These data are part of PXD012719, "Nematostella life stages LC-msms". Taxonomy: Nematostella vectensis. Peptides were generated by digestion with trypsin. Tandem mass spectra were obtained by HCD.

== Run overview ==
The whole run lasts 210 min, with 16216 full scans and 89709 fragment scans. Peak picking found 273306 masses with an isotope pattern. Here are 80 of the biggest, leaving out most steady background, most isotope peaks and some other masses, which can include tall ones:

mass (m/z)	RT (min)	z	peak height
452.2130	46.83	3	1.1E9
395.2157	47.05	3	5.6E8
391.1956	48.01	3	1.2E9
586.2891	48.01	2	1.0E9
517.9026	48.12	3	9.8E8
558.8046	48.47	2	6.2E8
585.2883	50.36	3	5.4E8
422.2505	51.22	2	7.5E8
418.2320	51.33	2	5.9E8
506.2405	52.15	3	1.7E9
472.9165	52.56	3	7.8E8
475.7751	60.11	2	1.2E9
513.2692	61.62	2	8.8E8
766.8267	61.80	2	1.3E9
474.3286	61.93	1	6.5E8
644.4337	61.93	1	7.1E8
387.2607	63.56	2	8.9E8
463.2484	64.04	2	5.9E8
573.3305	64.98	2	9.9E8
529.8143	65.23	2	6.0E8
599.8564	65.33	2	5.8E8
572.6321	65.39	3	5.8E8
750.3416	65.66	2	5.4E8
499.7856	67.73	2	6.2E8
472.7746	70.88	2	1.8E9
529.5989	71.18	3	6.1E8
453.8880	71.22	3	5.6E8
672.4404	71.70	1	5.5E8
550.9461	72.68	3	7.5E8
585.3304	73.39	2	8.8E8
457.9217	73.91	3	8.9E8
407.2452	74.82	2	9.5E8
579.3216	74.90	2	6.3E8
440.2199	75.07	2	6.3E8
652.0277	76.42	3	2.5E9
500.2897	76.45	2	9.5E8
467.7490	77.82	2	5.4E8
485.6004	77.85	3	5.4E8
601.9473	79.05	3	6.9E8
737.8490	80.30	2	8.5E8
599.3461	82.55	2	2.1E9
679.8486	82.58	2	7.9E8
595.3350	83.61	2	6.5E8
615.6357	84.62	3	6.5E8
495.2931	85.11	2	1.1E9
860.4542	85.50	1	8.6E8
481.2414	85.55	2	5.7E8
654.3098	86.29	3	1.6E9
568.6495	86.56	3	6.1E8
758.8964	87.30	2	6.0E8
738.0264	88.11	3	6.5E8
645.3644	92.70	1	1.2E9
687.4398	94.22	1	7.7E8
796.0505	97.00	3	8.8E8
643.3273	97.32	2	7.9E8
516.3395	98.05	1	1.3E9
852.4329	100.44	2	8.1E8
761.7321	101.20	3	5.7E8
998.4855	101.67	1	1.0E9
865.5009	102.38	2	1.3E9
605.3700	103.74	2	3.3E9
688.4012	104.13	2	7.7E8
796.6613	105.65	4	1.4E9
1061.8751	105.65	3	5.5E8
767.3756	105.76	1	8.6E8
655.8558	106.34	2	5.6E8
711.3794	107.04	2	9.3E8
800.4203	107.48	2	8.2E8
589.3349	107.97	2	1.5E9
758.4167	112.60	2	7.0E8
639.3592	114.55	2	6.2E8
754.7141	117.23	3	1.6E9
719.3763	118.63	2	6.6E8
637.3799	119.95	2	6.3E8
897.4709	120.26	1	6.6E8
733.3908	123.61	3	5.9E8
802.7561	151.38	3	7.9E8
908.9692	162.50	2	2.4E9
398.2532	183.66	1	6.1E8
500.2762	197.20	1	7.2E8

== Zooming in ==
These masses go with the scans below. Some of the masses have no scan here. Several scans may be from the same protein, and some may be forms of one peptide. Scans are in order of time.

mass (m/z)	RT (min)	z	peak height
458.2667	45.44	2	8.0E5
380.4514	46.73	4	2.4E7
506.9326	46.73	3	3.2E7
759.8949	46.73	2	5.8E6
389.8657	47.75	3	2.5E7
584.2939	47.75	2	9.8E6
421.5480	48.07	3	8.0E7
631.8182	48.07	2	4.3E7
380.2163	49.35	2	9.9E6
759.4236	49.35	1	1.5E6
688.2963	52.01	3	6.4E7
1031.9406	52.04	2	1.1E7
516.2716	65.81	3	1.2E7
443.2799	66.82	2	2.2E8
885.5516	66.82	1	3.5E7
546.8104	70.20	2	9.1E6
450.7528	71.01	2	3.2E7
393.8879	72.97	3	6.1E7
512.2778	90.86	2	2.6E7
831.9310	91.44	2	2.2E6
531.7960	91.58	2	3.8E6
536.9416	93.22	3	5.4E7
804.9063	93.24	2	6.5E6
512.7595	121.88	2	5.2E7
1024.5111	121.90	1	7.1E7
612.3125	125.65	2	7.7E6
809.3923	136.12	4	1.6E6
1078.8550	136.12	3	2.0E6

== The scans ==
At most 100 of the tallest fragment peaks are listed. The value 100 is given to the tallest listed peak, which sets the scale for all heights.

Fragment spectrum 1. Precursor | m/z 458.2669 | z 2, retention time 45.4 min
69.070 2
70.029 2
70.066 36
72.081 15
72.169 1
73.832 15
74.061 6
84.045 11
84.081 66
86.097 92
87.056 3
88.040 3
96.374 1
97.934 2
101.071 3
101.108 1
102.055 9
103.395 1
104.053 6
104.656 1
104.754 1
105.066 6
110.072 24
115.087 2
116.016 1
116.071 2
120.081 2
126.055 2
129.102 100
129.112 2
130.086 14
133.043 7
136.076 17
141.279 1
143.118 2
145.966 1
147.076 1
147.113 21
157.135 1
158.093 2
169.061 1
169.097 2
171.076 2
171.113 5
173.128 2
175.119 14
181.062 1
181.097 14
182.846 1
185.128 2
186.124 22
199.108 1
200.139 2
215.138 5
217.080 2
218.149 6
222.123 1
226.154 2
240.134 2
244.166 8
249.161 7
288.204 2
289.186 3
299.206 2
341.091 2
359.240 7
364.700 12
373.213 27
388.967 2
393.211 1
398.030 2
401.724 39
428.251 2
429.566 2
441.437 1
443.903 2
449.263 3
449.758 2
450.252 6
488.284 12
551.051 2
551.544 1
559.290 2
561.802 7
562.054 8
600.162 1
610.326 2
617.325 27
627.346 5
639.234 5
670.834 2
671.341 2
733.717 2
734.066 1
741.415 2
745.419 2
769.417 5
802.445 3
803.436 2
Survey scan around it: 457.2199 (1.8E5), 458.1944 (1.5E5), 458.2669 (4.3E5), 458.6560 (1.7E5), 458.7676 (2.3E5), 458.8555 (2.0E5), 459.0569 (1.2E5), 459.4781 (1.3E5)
What each peak is: 175.119 = y1, 288.204 = y2, 359.240 = y3, 488.284 = y4, 617.325 = y5, 745.419 = y6, 373.213 = y6^2+, 802.445 = y7, 401.724 = y7^2+, 171.113 = b2, 299.206 = b3, 428.251 = b4, 741.415 = b7, 158.093 = y1-NH3, 364.700 = y6-NH3^2+, 393.211 = y7-NH3^2+, 610.326 = b6-H2O, 143.118 = a2, 449.263 = parent-H2O^2+, 449.758 = parent-NH3^2+, 84.045 = imm. E-H2O, 84.081 = imm. K-NH3, 86.097 = imm. L/I, 101.108 = imm. K, 102.055 = imm. E, 129.112 = imm. R
Candidate peptides:
  LGKEEALR | almost certain, 99%
From: Myosin motor domain-containing protein (NEMVEDRAFT_v1g60683, A7RUF8)

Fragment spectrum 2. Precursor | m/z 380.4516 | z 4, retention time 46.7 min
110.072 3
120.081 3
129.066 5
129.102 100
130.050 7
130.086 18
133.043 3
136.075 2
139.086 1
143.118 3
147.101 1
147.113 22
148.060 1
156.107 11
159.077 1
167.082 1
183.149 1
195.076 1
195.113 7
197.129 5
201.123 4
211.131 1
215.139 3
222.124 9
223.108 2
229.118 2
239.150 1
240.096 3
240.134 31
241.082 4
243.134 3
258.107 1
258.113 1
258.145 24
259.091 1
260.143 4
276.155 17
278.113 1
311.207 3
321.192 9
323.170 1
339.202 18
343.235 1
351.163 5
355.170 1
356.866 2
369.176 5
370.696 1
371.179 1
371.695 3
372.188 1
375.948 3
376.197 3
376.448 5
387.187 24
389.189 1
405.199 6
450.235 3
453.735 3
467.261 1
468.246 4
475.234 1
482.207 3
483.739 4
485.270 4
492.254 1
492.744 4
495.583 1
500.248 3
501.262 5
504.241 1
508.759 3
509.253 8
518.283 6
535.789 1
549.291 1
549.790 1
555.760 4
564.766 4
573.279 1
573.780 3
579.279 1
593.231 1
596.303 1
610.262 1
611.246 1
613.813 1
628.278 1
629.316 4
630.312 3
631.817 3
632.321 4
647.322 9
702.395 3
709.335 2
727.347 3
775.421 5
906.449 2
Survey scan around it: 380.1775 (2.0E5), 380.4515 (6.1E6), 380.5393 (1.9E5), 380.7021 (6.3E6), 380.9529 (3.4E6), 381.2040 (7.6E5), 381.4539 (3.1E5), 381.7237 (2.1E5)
What each peak is: 147.113 = y1, 276.155 = y2, 405.199 = y3, 518.283 = y4, 647.322 = y5, 775.421 = y6, 906.449 = y7, 453.735 = y7^2+, 631.817 = y10^2+, 485.270 = b4, 501.262 = b8^2+, 129.102 = y1-H2O, 130.086 = y1-NH3, 258.145 = y2-H2O, 387.187 = y3-H2O, 629.316 = y5-H2O, 508.759 = y8-H2O^2+, 509.253 = y8-NH3^2+, 573.279 = y9-H2O^2+, 573.780 = y9-NH3^2+, 239.150 = b2-H2O, 240.134 = b2-NH3, 120.081 = b2-H2O^2+, 339.202 = b3-NH3, 467.261 = b4-H2O, 468.246 = b4-NH3, 596.303 = b5-NH3, 727.347 = b6-NH3, 492.254 = b8-H2O^2+, 492.744 = b8-NH3^2+, 549.291 = b9-NH3^2+, 613.813 = b10-NH3^2+, 375.948 = parent-H2O^4+, 376.197 = parent-NH3^4+, 201.123 = internal-VE-CO, 215.139 = internal-EI-CO, 229.118 = internal-VE, 240.096 = internal-EQ-H2O, 241.082 = internal-EE-H2O, 243.134 = internal-EI, 258.107 = internal-EQ, 259.091 = internal-EE, 260.143 = internal-MK, 376.448 = parent-NH3^4+ isotope, 549.790 = b9-NH3^2+ isotope, 632.321 = y10^2+ isotope
Candidate peptides:
  QKVEQMKEIEEK | almost certain, 99%
From: Myosin motor domain-containing protein (NEMVEDRAFT_v1g60683, A7RUF8)

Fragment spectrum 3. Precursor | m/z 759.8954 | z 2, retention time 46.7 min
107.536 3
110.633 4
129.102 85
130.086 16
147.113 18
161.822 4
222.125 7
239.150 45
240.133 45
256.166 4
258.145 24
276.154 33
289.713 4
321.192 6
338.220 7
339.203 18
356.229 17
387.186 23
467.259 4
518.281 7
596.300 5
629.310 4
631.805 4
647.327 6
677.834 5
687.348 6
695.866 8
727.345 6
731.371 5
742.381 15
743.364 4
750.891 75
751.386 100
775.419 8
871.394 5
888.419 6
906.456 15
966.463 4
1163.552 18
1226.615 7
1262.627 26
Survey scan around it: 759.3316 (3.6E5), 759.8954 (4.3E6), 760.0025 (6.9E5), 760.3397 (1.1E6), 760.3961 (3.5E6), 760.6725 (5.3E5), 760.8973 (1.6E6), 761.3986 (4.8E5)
Same neutral mass as scan 2, at another charge and at about the same time. Shared peaks include that scan's y1, y2, y4, y5, y6 and y7.
What each peak is: 147.113 = y1, 276.154 = y2, 518.281 = y4, 647.327 = y5, 775.419 = y6, 906.456 = y7, 1163.552 = y9, 1262.627 = y10, 695.866 = y11^2+, 356.229 = b3, 129.102 = y1-H2O, 130.086 = y1-NH3, 258.145 = y2-H2O, 387.186 = y3-H2O, 629.310 = y5-H2O, 687.348 = y11-NH3^2+, 239.150 = b2-H2O, 240.133 = b2-NH3, 338.220 = b3-H2O, 339.203 = b3-NH3, 467.259 = b4-H2O, 596.300 = b5-NH3, 727.345 = b6-NH3, 1226.615 = b10-NH3, 677.834 = b11-H2O^2+, 750.891 = parent-H2O^2+, 751.386 = parent-NH3^2+
Candidate peptides:
  QKVEQMKEIEEK | almost certain, 99%
From: Myosin motor domain-containing protein (NEMVEDRAFT_v1g60683, A7RUF8)

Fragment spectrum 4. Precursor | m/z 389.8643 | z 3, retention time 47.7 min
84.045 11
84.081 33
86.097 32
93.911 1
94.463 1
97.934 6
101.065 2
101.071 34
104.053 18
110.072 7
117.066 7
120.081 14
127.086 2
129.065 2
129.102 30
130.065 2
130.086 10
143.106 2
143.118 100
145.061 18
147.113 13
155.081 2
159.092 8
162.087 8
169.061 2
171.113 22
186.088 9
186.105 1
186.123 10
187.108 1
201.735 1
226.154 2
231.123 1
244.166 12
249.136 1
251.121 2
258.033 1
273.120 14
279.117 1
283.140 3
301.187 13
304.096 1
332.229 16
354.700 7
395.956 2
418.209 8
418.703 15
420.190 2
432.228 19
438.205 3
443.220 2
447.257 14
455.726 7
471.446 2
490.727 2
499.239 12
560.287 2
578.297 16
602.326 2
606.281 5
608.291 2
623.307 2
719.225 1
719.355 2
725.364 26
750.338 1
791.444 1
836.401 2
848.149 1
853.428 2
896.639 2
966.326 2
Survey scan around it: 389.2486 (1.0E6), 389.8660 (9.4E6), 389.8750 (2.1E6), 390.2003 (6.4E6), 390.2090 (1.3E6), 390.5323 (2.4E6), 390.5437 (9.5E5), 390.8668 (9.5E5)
What each peak is: 147.113 = y1, 332.229 = y3, 447.257 = y4, 578.297 = y5, 725.364 = y6, 853.428 = y7, 455.726 = y8^2+, 499.239 = y9^2+, 171.113 = b2, 443.220 = b5, 129.102 = y1-H2O, 130.086 = y1-NH3, 560.287 = y5-H2O, 836.401 = y7-NH3, 418.209 = y7-H2O^2+, 418.703 = y7-NH3^2+, 490.727 = y9-NH3^2+, 143.118 = a2, 117.066 = internal-SG-CO, 145.061 = internal-SG, 186.088 = internal-GQ, 186.123 = internal-GK, 187.108 = internal-VS, 251.121 = internal-FM-CO, 273.120 = internal-SGQ, 279.117 = internal-FM, 304.096 = internal-MDG, 420.190 = internal-SGQF, 84.045 = imm. Q-NH3, 84.081 = imm. K-NH3, 101.071 = imm. Q, 104.053 = imm. M, 120.081 = imm. F
Candidate peptides:
  AVSGQFMDGKK | almost certain, 99%
From: Myosin motor domain-containing protein (NEMVEDRAFT_v1g60683, A7RUF8)

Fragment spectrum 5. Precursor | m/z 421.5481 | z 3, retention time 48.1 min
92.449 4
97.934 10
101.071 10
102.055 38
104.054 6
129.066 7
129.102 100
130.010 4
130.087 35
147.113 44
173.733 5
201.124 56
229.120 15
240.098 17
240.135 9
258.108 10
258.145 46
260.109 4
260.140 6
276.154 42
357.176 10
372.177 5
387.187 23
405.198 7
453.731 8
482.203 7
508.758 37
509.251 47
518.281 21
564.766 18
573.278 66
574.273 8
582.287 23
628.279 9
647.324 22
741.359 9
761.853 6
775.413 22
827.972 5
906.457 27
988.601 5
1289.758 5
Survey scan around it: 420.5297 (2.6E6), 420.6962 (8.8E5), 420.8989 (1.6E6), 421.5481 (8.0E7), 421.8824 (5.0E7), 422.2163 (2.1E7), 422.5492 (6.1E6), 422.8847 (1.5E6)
Against scan 3, the neutral mass is about 256.15 Da lighter. Recurring here: scan 3's y1, y2, y4, y5, y6 and y7.
What each peak is: 147.113 = y1, 276.154 = y2, 405.198 = y3, 518.281 = y4, 647.324 = y5, 775.413 = y6, 906.457 = y7, 453.731 = y7^2+, 582.287 = y9^2+, 229.120 = b2, 357.176 = b3, 129.102 = y1-H2O, 130.087 = y1-NH3, 258.145 = y2-H2O, 387.187 = y3-H2O, 508.758 = y8-H2O^2+, 509.251 = y8-NH3^2+, 573.278 = y9-H2O^2+, 201.124 = a2, 240.098 = internal-EQ-H2O, 258.108 = internal-EQ, 260.140 = internal-MK, 372.177 = internal-EIE, 101.071 = imm. Q, 102.055 = imm. E, 104.054 = imm. M
Candidate peptides:
  VEQMKEIEEK | almost certain, 99%
From: Myosin motor domain-containing protein (NEMVEDRAFT_v1g60683, A7RUF8)

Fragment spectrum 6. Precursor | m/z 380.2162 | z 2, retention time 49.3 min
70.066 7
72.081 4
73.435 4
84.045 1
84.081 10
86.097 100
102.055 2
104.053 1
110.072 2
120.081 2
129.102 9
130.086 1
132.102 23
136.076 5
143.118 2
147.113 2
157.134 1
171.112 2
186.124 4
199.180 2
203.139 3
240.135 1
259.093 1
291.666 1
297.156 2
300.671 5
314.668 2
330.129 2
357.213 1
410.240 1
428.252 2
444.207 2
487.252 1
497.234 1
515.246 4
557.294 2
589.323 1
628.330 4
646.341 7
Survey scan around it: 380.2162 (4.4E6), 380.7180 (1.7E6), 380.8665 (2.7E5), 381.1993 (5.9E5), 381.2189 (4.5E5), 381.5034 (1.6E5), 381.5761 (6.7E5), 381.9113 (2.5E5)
Compared with scan 1, this peptide measures about 156.10 Da lighter. Shared peaks include that scan's b2 and b4. Moved by the same mass: that scan's y2 to 132.102 (y1 here), y3 to 203.139 (y2 here), y6 to 589.323 (y5 here), y7 to 646.341 (y6 here).
What each peak is: 132.102 = y1, 203.139 = y2, 589.323 = y5, 646.341 = y6, 171.112 = b2, 428.252 = b4, 557.294 = b5, 628.330 = b6, 314.668 = b6^2+, 410.240 = b4-H2O, 143.118 = a2, 186.124 = internal-GK, 259.093 = internal-EE, 330.129 = internal-EEA, 444.207 = internal-GKEE, 84.045 = imm. E-H2O, 84.081 = imm. K-NH3, 86.097 = imm. L/I, 102.055 = imm. E
Candidate peptides:
  LGKEEAL | highly likely, 95%
From: Myosin motor domain-containing protein (NEMVEDRAFT_v1g60683, A7RUF8)

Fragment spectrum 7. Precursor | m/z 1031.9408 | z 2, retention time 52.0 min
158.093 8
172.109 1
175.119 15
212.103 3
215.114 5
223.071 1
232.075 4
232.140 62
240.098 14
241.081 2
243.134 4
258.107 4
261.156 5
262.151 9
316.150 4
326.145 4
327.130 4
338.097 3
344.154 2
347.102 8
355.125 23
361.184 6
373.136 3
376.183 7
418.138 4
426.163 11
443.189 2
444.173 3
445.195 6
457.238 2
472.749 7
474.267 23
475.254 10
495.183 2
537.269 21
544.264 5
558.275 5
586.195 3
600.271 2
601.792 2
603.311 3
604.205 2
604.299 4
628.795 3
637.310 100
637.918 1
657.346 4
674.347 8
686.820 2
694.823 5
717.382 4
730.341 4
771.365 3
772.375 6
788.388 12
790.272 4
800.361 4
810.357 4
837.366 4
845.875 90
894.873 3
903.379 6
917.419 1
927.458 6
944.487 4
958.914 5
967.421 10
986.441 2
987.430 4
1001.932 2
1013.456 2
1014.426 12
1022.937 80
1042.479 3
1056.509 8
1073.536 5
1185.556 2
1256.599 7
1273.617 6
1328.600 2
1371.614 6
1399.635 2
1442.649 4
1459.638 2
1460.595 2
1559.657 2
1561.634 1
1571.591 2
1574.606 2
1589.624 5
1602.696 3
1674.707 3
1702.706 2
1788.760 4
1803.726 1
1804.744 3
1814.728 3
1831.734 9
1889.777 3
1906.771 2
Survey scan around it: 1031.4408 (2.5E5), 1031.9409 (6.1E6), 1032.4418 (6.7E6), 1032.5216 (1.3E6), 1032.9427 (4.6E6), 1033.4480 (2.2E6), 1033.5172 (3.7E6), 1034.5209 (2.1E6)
What each peak is: 175.119 = y1, 232.140 = y2, 361.184 = y3, 474.267 = y4, 603.311 = y5, 674.347 = y6, 788.388 = y7, 944.487 = y8, 1073.536 = y9, 537.269 = y9^2+, 601.792 = y10^2+, 1273.617 = y11, 637.310 = y11^2+, 694.823 = y12^2+, 730.341 = y13^2+, 810.357 = y14^2+, 845.875 = y15^2+, 903.379 = y16^2+, 967.421 = y17^2+, 258.107 = b2, 373.136 = b3, 444.173 = b4, 604.205 = b5, 790.272 = b7, 1589.624 = b14, 1702.706 = b15, 1831.734 = b16, 158.093 = y1-NH3, 215.114 = y2-NH3, 344.154 = y3-NH3, 457.238 = y4-NH3, 771.365 = y7-NH3, 927.458 = y8-NH3, 1056.509 = y9-NH3, 1185.556 = y10-NH3, 1256.599 = y11-NH3, 628.795 = y11-NH3^2+, 1371.614 = y12-NH3, 1442.649 = y13-NH3, 1602.696 = y14-NH3, 837.366 = y15-NH3^2+, 1788.760 = y16-NH3, 894.873 = y16-NH3^2+, 958.914 = y17-NH3^2+, 240.098 = b2-H2O, 241.081 = b2-NH3, 355.125 = b3-H2O, 426.163 = b4-H2O, 586.195 = b5-H2O, 1571.591 = b14-H2O, 1814.728 = b16-NH3, 1674.707 = a15, 1022.937 = parent-H2O^2+, 232.075 = internal-AC(+57.02), 243.134 = internal-EL, 347.102 = internal-DAC(+57.02), 418.138 = internal-DAC(+57.02)A
Candidate peptides:
  EQDAC(+57.02)ADAEERNAELEGR | almost certain, 99%
From: Myosin motor domain-containing protein (NEMVEDRAFT_v1g60683, A7RUF8)

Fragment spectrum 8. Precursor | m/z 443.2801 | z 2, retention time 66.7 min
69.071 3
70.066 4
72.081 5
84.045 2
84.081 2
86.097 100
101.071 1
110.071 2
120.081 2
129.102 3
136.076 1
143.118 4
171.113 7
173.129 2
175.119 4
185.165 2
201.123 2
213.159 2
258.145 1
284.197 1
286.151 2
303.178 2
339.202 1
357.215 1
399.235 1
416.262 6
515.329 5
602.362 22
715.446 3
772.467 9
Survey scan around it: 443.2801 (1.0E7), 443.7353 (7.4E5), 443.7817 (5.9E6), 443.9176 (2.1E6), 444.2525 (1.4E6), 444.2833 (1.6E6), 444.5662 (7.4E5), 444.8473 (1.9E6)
What each peak is: 175.119 = y1, 303.178 = y2, 416.262 = y3, 515.329 = y4, 602.362 = y5, 715.446 = y6, 772.467 = y7, 171.113 = b2, 284.197 = b3, 286.151 = y2-NH3, 399.235 = y3-NH3, 143.118 = a2, 173.129 = internal-IS-CO, 185.165 = internal-VI-CO, 201.123 = internal-IS, 213.159 = internal-VI, 258.145 = internal-GIS, 357.215 = internal-GISV, 72.081 = imm. V, 84.045 = imm. Q-NH3, 86.097 = imm. L/I, 101.071 = imm. Q
Candidate peptides:
  IGISVIQR | almost certain, 99%
From: Myosin motor domain-containing protein (NEMVEDRAFT_v1g60683, A7RUF8)

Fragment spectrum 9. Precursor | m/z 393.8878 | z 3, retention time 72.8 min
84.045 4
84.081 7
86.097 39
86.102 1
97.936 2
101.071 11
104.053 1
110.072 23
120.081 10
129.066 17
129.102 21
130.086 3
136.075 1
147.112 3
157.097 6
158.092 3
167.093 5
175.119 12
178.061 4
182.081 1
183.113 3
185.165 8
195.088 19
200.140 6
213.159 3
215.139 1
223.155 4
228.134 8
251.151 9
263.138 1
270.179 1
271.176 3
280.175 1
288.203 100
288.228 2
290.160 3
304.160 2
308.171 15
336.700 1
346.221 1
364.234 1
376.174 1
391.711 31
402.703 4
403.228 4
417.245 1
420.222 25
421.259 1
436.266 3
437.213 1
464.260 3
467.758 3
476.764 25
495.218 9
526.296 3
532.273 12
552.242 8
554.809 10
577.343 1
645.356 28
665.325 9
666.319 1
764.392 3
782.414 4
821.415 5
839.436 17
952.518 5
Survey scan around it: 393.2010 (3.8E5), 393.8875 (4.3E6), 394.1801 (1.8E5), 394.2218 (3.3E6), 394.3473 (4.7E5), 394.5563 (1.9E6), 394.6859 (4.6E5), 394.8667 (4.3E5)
What each peak is: 175.119 = y1, 288.203 = y2, 403.228 = y3, 532.273 = y4, 645.356 = y5, 782.414 = y6, 391.711 = y6^2+, 839.436 = y7, 420.222 = y7^2+, 952.518 = y8, 476.764 = y8^2+, 526.296 = y9^2+, 554.809 = y10^2+, 129.066 = b2, 228.134 = b3, 158.092 = y1-NH3, 271.176 = y2-NH3, 467.758 = y8-H2O^2+, 101.071 = a2, 200.140 = a3, 129.102 = internal-GV-CO, 157.097 = internal-GV, 167.093 = internal-GH-CO, 185.165 = internal-VL-CO, 195.088 = internal-GH, 213.159 = internal-VL, 223.155 = internal-HL-CO, 251.151 = internal-HL, 270.179 = internal-GVL, 308.171 = internal-LGH, 421.259 = internal-LGHL, 437.213 = internal-GHLE, 495.218 = internal-HLED, 84.045 = imm. E-H2O, 86.097 = imm. L/I, 110.072 = imm. H
Candidate peptides:
  AGVLGHLEDLR | almost certain, 99%
From: Myosin motor domain-containing protein (NEMVEDRAFT_v1g60683, A7RUF8)

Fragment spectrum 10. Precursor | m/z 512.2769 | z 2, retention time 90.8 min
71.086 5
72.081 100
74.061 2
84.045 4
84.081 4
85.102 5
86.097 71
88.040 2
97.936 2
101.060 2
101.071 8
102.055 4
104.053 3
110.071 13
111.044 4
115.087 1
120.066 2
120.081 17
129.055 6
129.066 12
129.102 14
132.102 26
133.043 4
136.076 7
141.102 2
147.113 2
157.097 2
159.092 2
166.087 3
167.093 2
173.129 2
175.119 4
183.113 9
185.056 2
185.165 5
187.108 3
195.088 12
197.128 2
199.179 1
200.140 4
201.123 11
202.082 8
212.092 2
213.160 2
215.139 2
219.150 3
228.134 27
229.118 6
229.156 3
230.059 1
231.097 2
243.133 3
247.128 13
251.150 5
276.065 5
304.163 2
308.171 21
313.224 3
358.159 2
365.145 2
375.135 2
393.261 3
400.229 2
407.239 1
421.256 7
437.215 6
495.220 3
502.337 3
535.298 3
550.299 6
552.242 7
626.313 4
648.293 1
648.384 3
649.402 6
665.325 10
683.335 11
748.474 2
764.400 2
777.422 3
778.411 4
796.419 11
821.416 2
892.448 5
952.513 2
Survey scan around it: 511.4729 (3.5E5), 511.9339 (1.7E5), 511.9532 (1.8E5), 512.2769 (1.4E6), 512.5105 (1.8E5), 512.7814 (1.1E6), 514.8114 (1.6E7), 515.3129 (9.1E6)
Against scan 9, this peptide measures about 156.10 Da lighter. The peaks in common include that scan's b2 and b3. Shifted by that mass: that scan's y2 to 132.102 (y1 here), y3 to 247.128 (y2 here), y6 to 626.313 (y5 here), y7 to 683.335 (y6 here), y8 to 796.419 (y7 here).
What each peak is: 132.102 = y1, 247.128 = y2, 626.313 = y5, 683.335 = y6, 796.419 = y7, 952.513 = y9, 129.066 = b2, 228.134 = b3, 535.298 = b6, 648.384 = b7, 777.422 = b8, 892.448 = b9, 229.118 = y2-H2O, 358.159 = y3-H2O, 665.325 = y6-H2O, 778.411 = y7-H2O, 101.071 = a2, 200.140 = a3, 129.102 = internal-GV-CO, 157.097 = internal-GV, 167.093 = internal-GH-CO, 185.165 = internal-VL-CO, 195.088 = internal-GH, 213.160 = internal-VL, 215.139 = internal-LE-CO, 243.133 = internal-LE, 251.150 = internal-HL, 308.171 = internal-LGH, 407.239 = internal-VLGH, 421.256 = internal-LGHL, 437.215 = internal-GHLE, 495.220 = internal-HLED, 72.081 = imm. V, 84.045 = imm. E-H2O, 86.097 = imm. L/I, 88.040 = imm. D, 102.055 = imm. E, 110.071 = imm. H
Candidate peptides:
  AGVLGHLEDL | almost certain, 99%
From: Myosin motor domain-containing protein (NEMVEDRAFT_v1g60683, A7RUF8)

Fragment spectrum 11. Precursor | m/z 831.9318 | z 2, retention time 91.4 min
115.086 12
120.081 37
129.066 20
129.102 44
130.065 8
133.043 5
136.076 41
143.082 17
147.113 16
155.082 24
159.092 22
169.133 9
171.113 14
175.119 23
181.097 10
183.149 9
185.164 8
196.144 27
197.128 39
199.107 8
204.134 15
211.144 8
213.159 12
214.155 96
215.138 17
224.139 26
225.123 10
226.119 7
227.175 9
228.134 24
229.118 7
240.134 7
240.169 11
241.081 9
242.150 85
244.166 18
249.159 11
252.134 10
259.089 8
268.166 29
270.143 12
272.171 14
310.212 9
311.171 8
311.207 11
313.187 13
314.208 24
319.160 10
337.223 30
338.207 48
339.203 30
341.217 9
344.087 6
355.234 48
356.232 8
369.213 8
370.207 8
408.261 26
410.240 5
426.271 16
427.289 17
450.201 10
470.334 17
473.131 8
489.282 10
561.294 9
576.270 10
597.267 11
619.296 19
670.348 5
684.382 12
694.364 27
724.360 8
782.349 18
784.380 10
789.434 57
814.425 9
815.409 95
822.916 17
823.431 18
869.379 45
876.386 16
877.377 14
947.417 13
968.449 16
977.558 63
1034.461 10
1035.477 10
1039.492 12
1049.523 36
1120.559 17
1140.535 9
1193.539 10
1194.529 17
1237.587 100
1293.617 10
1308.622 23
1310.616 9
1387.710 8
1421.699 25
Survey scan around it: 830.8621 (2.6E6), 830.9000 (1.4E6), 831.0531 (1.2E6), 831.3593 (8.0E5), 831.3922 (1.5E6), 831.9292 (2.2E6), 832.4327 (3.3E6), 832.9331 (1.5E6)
What each peak is: 147.113 = y1, 204.134 = y2, 319.160 = y3, 450.201 = y4, 597.267 = y5, 782.349 = y7, 869.379 = y8, 968.449 = y9, 1039.492 = y10, 1140.535 = y11, 1237.587 = y12, 619.296 = y12^2+, 1308.622 = y13, 1421.699 = y14, 242.150 = b2, 355.234 = b3, 426.271 = b4, 129.102 = y1-H2O, 224.139 = b2-H2O, 225.123 = b2-NH3, 337.223 = b3-H2O, 338.207 = b3-NH3, 408.261 = b4-H2O, 214.155 = a2, 822.916 = parent-H2O^2+, 252.134 = internal-APT-H2O, 270.143 = internal-APT, 369.213 = internal-PTAV, 120.081 = imm. F
Candidate peptides:
  QILAPTAVSGQFMDGK | almost certain, 99%
From: Myosin motor domain-containing protein (NEMVEDRAFT_v1g60683, A7RUF8)

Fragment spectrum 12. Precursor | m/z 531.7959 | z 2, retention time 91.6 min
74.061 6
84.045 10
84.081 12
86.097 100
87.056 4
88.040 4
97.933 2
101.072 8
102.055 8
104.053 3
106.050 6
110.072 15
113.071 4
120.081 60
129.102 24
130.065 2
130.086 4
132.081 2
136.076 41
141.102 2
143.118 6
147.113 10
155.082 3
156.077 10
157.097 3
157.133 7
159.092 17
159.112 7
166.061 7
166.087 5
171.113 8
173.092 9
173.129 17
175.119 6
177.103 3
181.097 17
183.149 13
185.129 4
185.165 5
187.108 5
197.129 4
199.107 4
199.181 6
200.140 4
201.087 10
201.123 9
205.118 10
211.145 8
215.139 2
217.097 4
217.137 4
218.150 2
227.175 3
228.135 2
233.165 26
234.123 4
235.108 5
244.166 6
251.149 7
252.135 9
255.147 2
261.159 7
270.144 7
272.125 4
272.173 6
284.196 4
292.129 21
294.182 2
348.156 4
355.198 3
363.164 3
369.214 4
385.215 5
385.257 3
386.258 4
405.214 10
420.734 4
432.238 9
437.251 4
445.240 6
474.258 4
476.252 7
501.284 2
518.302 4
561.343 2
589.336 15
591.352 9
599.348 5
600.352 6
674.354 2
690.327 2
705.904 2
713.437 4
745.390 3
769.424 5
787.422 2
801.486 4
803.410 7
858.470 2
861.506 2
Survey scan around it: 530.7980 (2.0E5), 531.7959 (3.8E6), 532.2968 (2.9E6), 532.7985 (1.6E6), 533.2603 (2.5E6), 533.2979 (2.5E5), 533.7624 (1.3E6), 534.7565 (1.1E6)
What each peak is: 106.050 = y1, 205.118 = y2, 474.258 = y5, 292.129 = b2, 405.214 = b3, 518.302 = b4, 589.336 = b5, 787.422 = b7, 858.470 = b8, 88.040 = y1-H2O, 187.108 = y2-H2O, 769.424 = b7-H2O, 561.343 = a5, 252.135 = internal-APT-H2O, 270.144 = internal-APT, 369.214 = internal-PTAV, 74.061 = imm. T, 84.045 = imm. Q-NH3, 86.097 = imm. L/I, 101.072 = imm. Q, 136.076 = imm. Y
Candidate peptides:
  YQILAPTAVS | more likely than not, 80%
  other | less likely, 20%
From: Myosin motor domain-containing protein (NEMVEDRAFT_v1g60683, A7RUF8), if the peptide is right

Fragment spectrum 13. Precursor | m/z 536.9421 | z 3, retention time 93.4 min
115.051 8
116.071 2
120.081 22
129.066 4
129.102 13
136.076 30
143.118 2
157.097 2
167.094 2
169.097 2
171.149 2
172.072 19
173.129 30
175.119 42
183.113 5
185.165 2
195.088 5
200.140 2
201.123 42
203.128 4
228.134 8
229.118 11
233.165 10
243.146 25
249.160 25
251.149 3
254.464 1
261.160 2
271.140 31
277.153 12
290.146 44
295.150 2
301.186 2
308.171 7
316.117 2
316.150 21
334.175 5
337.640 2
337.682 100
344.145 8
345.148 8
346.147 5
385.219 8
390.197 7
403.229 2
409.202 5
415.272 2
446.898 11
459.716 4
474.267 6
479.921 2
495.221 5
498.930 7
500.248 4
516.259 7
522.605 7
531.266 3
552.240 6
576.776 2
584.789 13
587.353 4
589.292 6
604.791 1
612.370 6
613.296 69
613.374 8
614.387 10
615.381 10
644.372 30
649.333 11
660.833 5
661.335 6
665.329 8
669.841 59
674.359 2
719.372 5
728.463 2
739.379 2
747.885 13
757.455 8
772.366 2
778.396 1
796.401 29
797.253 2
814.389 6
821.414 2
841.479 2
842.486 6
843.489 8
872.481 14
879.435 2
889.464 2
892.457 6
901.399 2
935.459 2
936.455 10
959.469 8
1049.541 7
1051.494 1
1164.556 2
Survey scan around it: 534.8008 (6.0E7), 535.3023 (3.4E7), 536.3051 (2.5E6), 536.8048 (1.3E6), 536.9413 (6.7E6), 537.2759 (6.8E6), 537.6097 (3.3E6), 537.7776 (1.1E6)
What each peak is: 175.119 = y1, 290.146 = y2, 674.359 = y5, 337.682 = y5^2+, 459.716 = y7^2+, 516.259 = y8^2+, 584.789 = y9^2+, 613.296 = y10^2+, 669.841 = y11^2+, 446.898 = y11^3+, 719.372 = y12^2+, 479.921 = y12^3+, 747.885 = y13^2+, 498.930 = y13^3+, 115.051 = b1, 172.072 = b2, 271.140 = b3, 935.459 = b9, 901.399 = y7-NH3, 604.791 = y10-NH3^2+, 660.833 = y11-H2O^2+, 661.335 = y11-NH3^2+, 739.379 = y13-NH3^2+, 243.146 = a3, 531.266 = parent-NH3^3+, 129.102 = internal-GV-CO, 157.097 = internal-GV, 167.094 = internal-GH-CO, 195.088 = internal-GH, 201.123 = internal-DL-CO, 229.118 = internal-DL, 251.149 = internal-HL, 308.171 = internal-LGH, 385.219 = internal-DLR, 495.221 = internal-HLED, 500.248 = internal-DLRD
Candidate peptides:
  (+43.01)-AGVLGHLEDLRDDR | highly likely, 85%
  other | less likely, 15%
From: Myosin motor domain-containing protein (NEMVEDRAFT_v1g60683, A7RUF8)

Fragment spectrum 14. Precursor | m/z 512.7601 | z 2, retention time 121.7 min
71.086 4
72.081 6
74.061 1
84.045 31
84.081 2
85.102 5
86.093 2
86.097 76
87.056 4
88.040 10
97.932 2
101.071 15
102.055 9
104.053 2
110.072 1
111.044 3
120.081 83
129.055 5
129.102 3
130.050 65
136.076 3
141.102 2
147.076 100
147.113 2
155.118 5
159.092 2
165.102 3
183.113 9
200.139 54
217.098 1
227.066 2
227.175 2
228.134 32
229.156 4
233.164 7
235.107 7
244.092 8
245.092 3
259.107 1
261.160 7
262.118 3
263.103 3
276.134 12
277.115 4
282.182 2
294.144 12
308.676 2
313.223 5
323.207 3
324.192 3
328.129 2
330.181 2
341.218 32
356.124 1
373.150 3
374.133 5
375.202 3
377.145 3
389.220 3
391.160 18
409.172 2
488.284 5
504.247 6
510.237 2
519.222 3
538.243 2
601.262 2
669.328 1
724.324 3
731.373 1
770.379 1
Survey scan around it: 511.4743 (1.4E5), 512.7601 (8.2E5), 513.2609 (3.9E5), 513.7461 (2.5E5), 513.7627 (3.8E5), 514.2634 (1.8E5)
What each peak is: 147.076 = y1, 294.144 = y2, 409.172 = y3, 228.134 = b2, 341.218 = b3, 488.284 = b4, 731.373 = b6, 130.050 = y1-NH3, 276.134 = y2-H2O, 277.115 = y2-NH3, 391.160 = y3-H2O, 519.222 = y4-H2O, 323.207 = b3-H2O, 324.192 = b3-NH3, 87.056 = a1, 200.139 = a2, 313.223 = a3, 504.247 = parent-NH3^2+, 227.175 = internal-LL, 233.164 = internal-LF-CO, 235.107 = internal-DF-CO, 244.092 = internal-QD, 261.160 = internal-LF, 263.103 = internal-DF, 389.220 = internal-LFQ, 84.045 = imm. Q-NH3, 86.097 = imm. L/I, 88.040 = imm. D, 101.071 = imm. Q, 120.081 = imm. F
Candidate peptides:
  NLLFQDFQ | almost certain, 99%
From: Myosin motor domain-containing protein (NEMVEDRAFT_v1g60683, A7RUF8)

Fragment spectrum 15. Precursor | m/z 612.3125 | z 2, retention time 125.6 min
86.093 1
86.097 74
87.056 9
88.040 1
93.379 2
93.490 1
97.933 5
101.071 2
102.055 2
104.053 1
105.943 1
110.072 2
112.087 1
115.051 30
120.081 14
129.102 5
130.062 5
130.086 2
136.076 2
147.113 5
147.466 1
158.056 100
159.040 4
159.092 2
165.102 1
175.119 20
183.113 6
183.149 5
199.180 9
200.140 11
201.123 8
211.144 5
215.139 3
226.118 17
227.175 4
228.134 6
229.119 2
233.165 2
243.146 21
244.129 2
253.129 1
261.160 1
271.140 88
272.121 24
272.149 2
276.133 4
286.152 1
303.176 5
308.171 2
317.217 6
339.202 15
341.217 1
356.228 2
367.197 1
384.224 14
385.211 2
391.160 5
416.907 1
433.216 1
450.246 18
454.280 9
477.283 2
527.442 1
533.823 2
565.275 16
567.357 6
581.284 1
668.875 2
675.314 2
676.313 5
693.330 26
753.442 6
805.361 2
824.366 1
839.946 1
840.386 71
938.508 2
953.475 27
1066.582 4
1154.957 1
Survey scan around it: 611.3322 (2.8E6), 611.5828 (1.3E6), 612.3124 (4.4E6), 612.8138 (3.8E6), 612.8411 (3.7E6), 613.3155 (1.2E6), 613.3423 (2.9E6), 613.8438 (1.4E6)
What each peak is: 175.119 = y1, 303.176 = y2, 450.246 = y3, 565.275 = y4, 693.330 = y5, 840.386 = y6, 953.475 = y7, 1066.582 = y8, 158.056 = b1, 271.140 = b2, 384.224 = b3, 286.152 = y2-NH3, 433.216 = y3-NH3, 675.314 = y5-H2O, 676.313 = y5-NH3, 253.129 = b2-H2O, 367.197 = b3-NH3, 130.062 = a1, 243.146 = a2, 356.228 = a3, 199.180 = internal-LL-CO, 227.175 = internal-LL, 233.165 = internal-LF-CO, 261.160 = internal-LF, 276.133 = internal-FQ, 391.160 = internal-FQD, 86.097 = imm. L/I, 87.056 = imm. N, 88.040 = imm. D, 101.071 = imm. Q, 112.087 = imm. R-NH3, 120.081 = imm. F
Candidate peptides:
  (+43.01)-NLLFQDFQR | highly likely, 90%
From: Myosin motor domain-containing protein (NEMVEDRAFT_v1g60683, A7RUF8)

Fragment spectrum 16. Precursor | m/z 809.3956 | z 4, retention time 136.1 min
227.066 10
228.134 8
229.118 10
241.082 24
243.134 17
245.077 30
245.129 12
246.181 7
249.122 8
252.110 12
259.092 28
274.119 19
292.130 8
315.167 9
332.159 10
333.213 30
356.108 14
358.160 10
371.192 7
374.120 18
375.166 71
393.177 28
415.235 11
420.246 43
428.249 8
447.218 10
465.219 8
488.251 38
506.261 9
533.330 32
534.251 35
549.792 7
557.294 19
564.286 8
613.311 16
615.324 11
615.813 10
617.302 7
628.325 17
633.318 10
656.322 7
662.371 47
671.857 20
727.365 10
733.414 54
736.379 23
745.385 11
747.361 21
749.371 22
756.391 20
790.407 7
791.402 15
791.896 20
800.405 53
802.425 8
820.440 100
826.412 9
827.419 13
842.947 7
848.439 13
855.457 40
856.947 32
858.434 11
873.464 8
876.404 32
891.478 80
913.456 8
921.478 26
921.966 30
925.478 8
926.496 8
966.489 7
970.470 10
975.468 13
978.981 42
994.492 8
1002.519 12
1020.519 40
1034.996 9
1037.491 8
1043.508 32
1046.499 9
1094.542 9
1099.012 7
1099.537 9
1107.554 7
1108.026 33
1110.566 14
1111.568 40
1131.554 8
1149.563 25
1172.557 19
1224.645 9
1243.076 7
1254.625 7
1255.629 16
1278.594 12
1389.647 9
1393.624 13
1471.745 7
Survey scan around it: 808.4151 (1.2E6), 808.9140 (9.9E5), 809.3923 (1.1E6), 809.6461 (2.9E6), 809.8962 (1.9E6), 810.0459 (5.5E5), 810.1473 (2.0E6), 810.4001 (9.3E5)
What each peak is: 246.181 = y2, 333.213 = y3, 420.246 = y4, 533.330 = y5, 662.371 = y6, 733.414 = y7, 820.440 = y8, 891.478 = y9, 1020.519 = y10, 1149.563 = y11, 1278.594 = y12, 1393.624 = y13, 315.167 = b3, 428.249 = b4, 557.294 = b5, 628.325 = b6, 756.391 = b7, 855.457 = b8, 549.792 = b10^2+, 671.857 = b12^2+, 1471.745 = b13, 736.379 = b13^2+, 800.405 = b14^2+, 856.947 = b15^2+, 978.981 = b17^2+, 1043.508 = b18^2+, 1108.026 = b19^2+, 1172.557 = b20^2+, 802.425 = y8-H2O, 873.464 = y9-H2O, 1002.519 = y10-H2O, 1131.554 = y11-H2O, 727.365 = b13-H2O^2+, 791.402 = b14-H2O^2+, 791.896 = b14-NH3^2+, 848.439 = b15-NH3^2+, 970.470 = b17-NH3^2+, 1034.996 = b18-NH3^2+, 1099.012 = b19-H2O^2+, 1243.076 = b22-NH3^2+, 227.066 = internal-ED-H2O, 228.134 = internal-QV, 229.118 = internal-DL, 241.082 = internal-EE-H2O, 243.134 = internal-LE, 245.077 = internal-ED, 259.092 = internal-EE, 356.108 = internal-EDE-H2O, 358.160 = internal-DLE, 371.192 = internal-LEQ, 374.120 = internal-EDE, 488.251 = internal-KDML
Candidate peptides:
  KADLEAQVKDMLEQLEDEEEASAELSSVK | almost certain, 99%
From: Myosin motor domain-containing protein (NEMVEDRAFT_v1g60683, A7RUF8)

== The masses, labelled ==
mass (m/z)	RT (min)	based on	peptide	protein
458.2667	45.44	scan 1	LGKEEALR	Myosin motor domain-containing protein (A7RUF8)
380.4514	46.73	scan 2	QKVEQMKEIEEK	Myosin motor domain-containing protein (A7RUF8)
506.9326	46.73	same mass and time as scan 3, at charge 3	QKVEQMKEIEEK	Myosin motor domain-containing protein (A7RUF8)
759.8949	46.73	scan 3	QKVEQMKEIEEK	Myosin motor domain-containing protein (A7RUF8)
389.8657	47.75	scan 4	AVSGQFMDGKK	Myosin motor domain-containing protein (A7RUF8)
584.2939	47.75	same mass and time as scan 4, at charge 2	AVSGQFMDGKK	Myosin motor domain-containing protein (A7RUF8)
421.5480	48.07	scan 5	VEQMKEIEEK	Myosin motor domain-containing protein (A7RUF8)
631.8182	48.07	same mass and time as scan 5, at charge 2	VEQMKEIEEK	Myosin motor domain-containing protein (A7RUF8)
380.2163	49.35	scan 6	LGKEEAL	Myosin motor domain-containing protein (A7RUF8)
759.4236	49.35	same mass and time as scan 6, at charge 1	LGKEEAL	Myosin motor domain-containing protein (A7RUF8)
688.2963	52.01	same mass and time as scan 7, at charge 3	EQDAC(+57.02)ADAEERNAELEGR	Myosin motor domain-containing protein (A7RUF8)
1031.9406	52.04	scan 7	EQDAC(+57.02)ADAEERNAELEGR	Myosin motor domain-containing protein (A7RUF8)
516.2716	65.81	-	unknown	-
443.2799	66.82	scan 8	IGISVIQR	Myosin motor domain-containing protein (A7RUF8)
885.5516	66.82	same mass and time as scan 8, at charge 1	IGISVIQR	Myosin motor domain-containing protein (A7RUF8)
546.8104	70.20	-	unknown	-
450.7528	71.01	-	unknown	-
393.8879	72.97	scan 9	AGVLGHLEDLR	Myosin motor domain-containing protein (A7RUF8)
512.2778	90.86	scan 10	AGVLGHLEDL	Myosin motor domain-containing protein (A7RUF8)
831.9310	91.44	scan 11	QILAPTAVSGQFMDGK	Myosin motor domain-containing protein (A7RUF8)
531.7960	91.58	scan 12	YQILAPTAVS (uncertain)	Myosin motor domain-containing protein (A7RUF8), if the peptide is right
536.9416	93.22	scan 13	(+43.01)-AGVLGHLEDLRDDR	Myosin motor domain-containing protein (A7RUF8)
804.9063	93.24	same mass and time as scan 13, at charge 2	(+43.01)-AGVLGHLEDLRDDR	Myosin motor domain-containing protein (A7RUF8)
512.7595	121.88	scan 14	NLLFQDFQ	Myosin motor domain-containing protein (A7RUF8)
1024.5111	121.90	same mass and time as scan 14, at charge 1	NLLFQDFQ	Myosin motor domain-containing protein (A7RUF8)
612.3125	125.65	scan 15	(+43.01)-NLLFQDFQR	Myosin motor domain-containing protein (A7RUF8)
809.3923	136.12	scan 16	KADLEAQVKDMLEQLEDEEEASAELSSVK	Myosin motor domain-containing protein (A7RUF8)
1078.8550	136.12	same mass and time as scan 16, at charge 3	KADLEAQVKDMLEQLEDEEEASAELSSVK	Myosin motor domain-containing protein (A7RUF8)

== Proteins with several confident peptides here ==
- Scans 1, 2, 3, 4, 5, 6, 7, 8, 9, 10, 11, 13, 14, 15 and 16: 14 peptides of Myosin motor domain-containing protein (NEMVEDRAFT_v1g60683, A7RUF8). These scans cover residues 6-22, 49-62, 91-98, 133-152 and 167-222 of its 513 residues. Scan 12 may belong here too.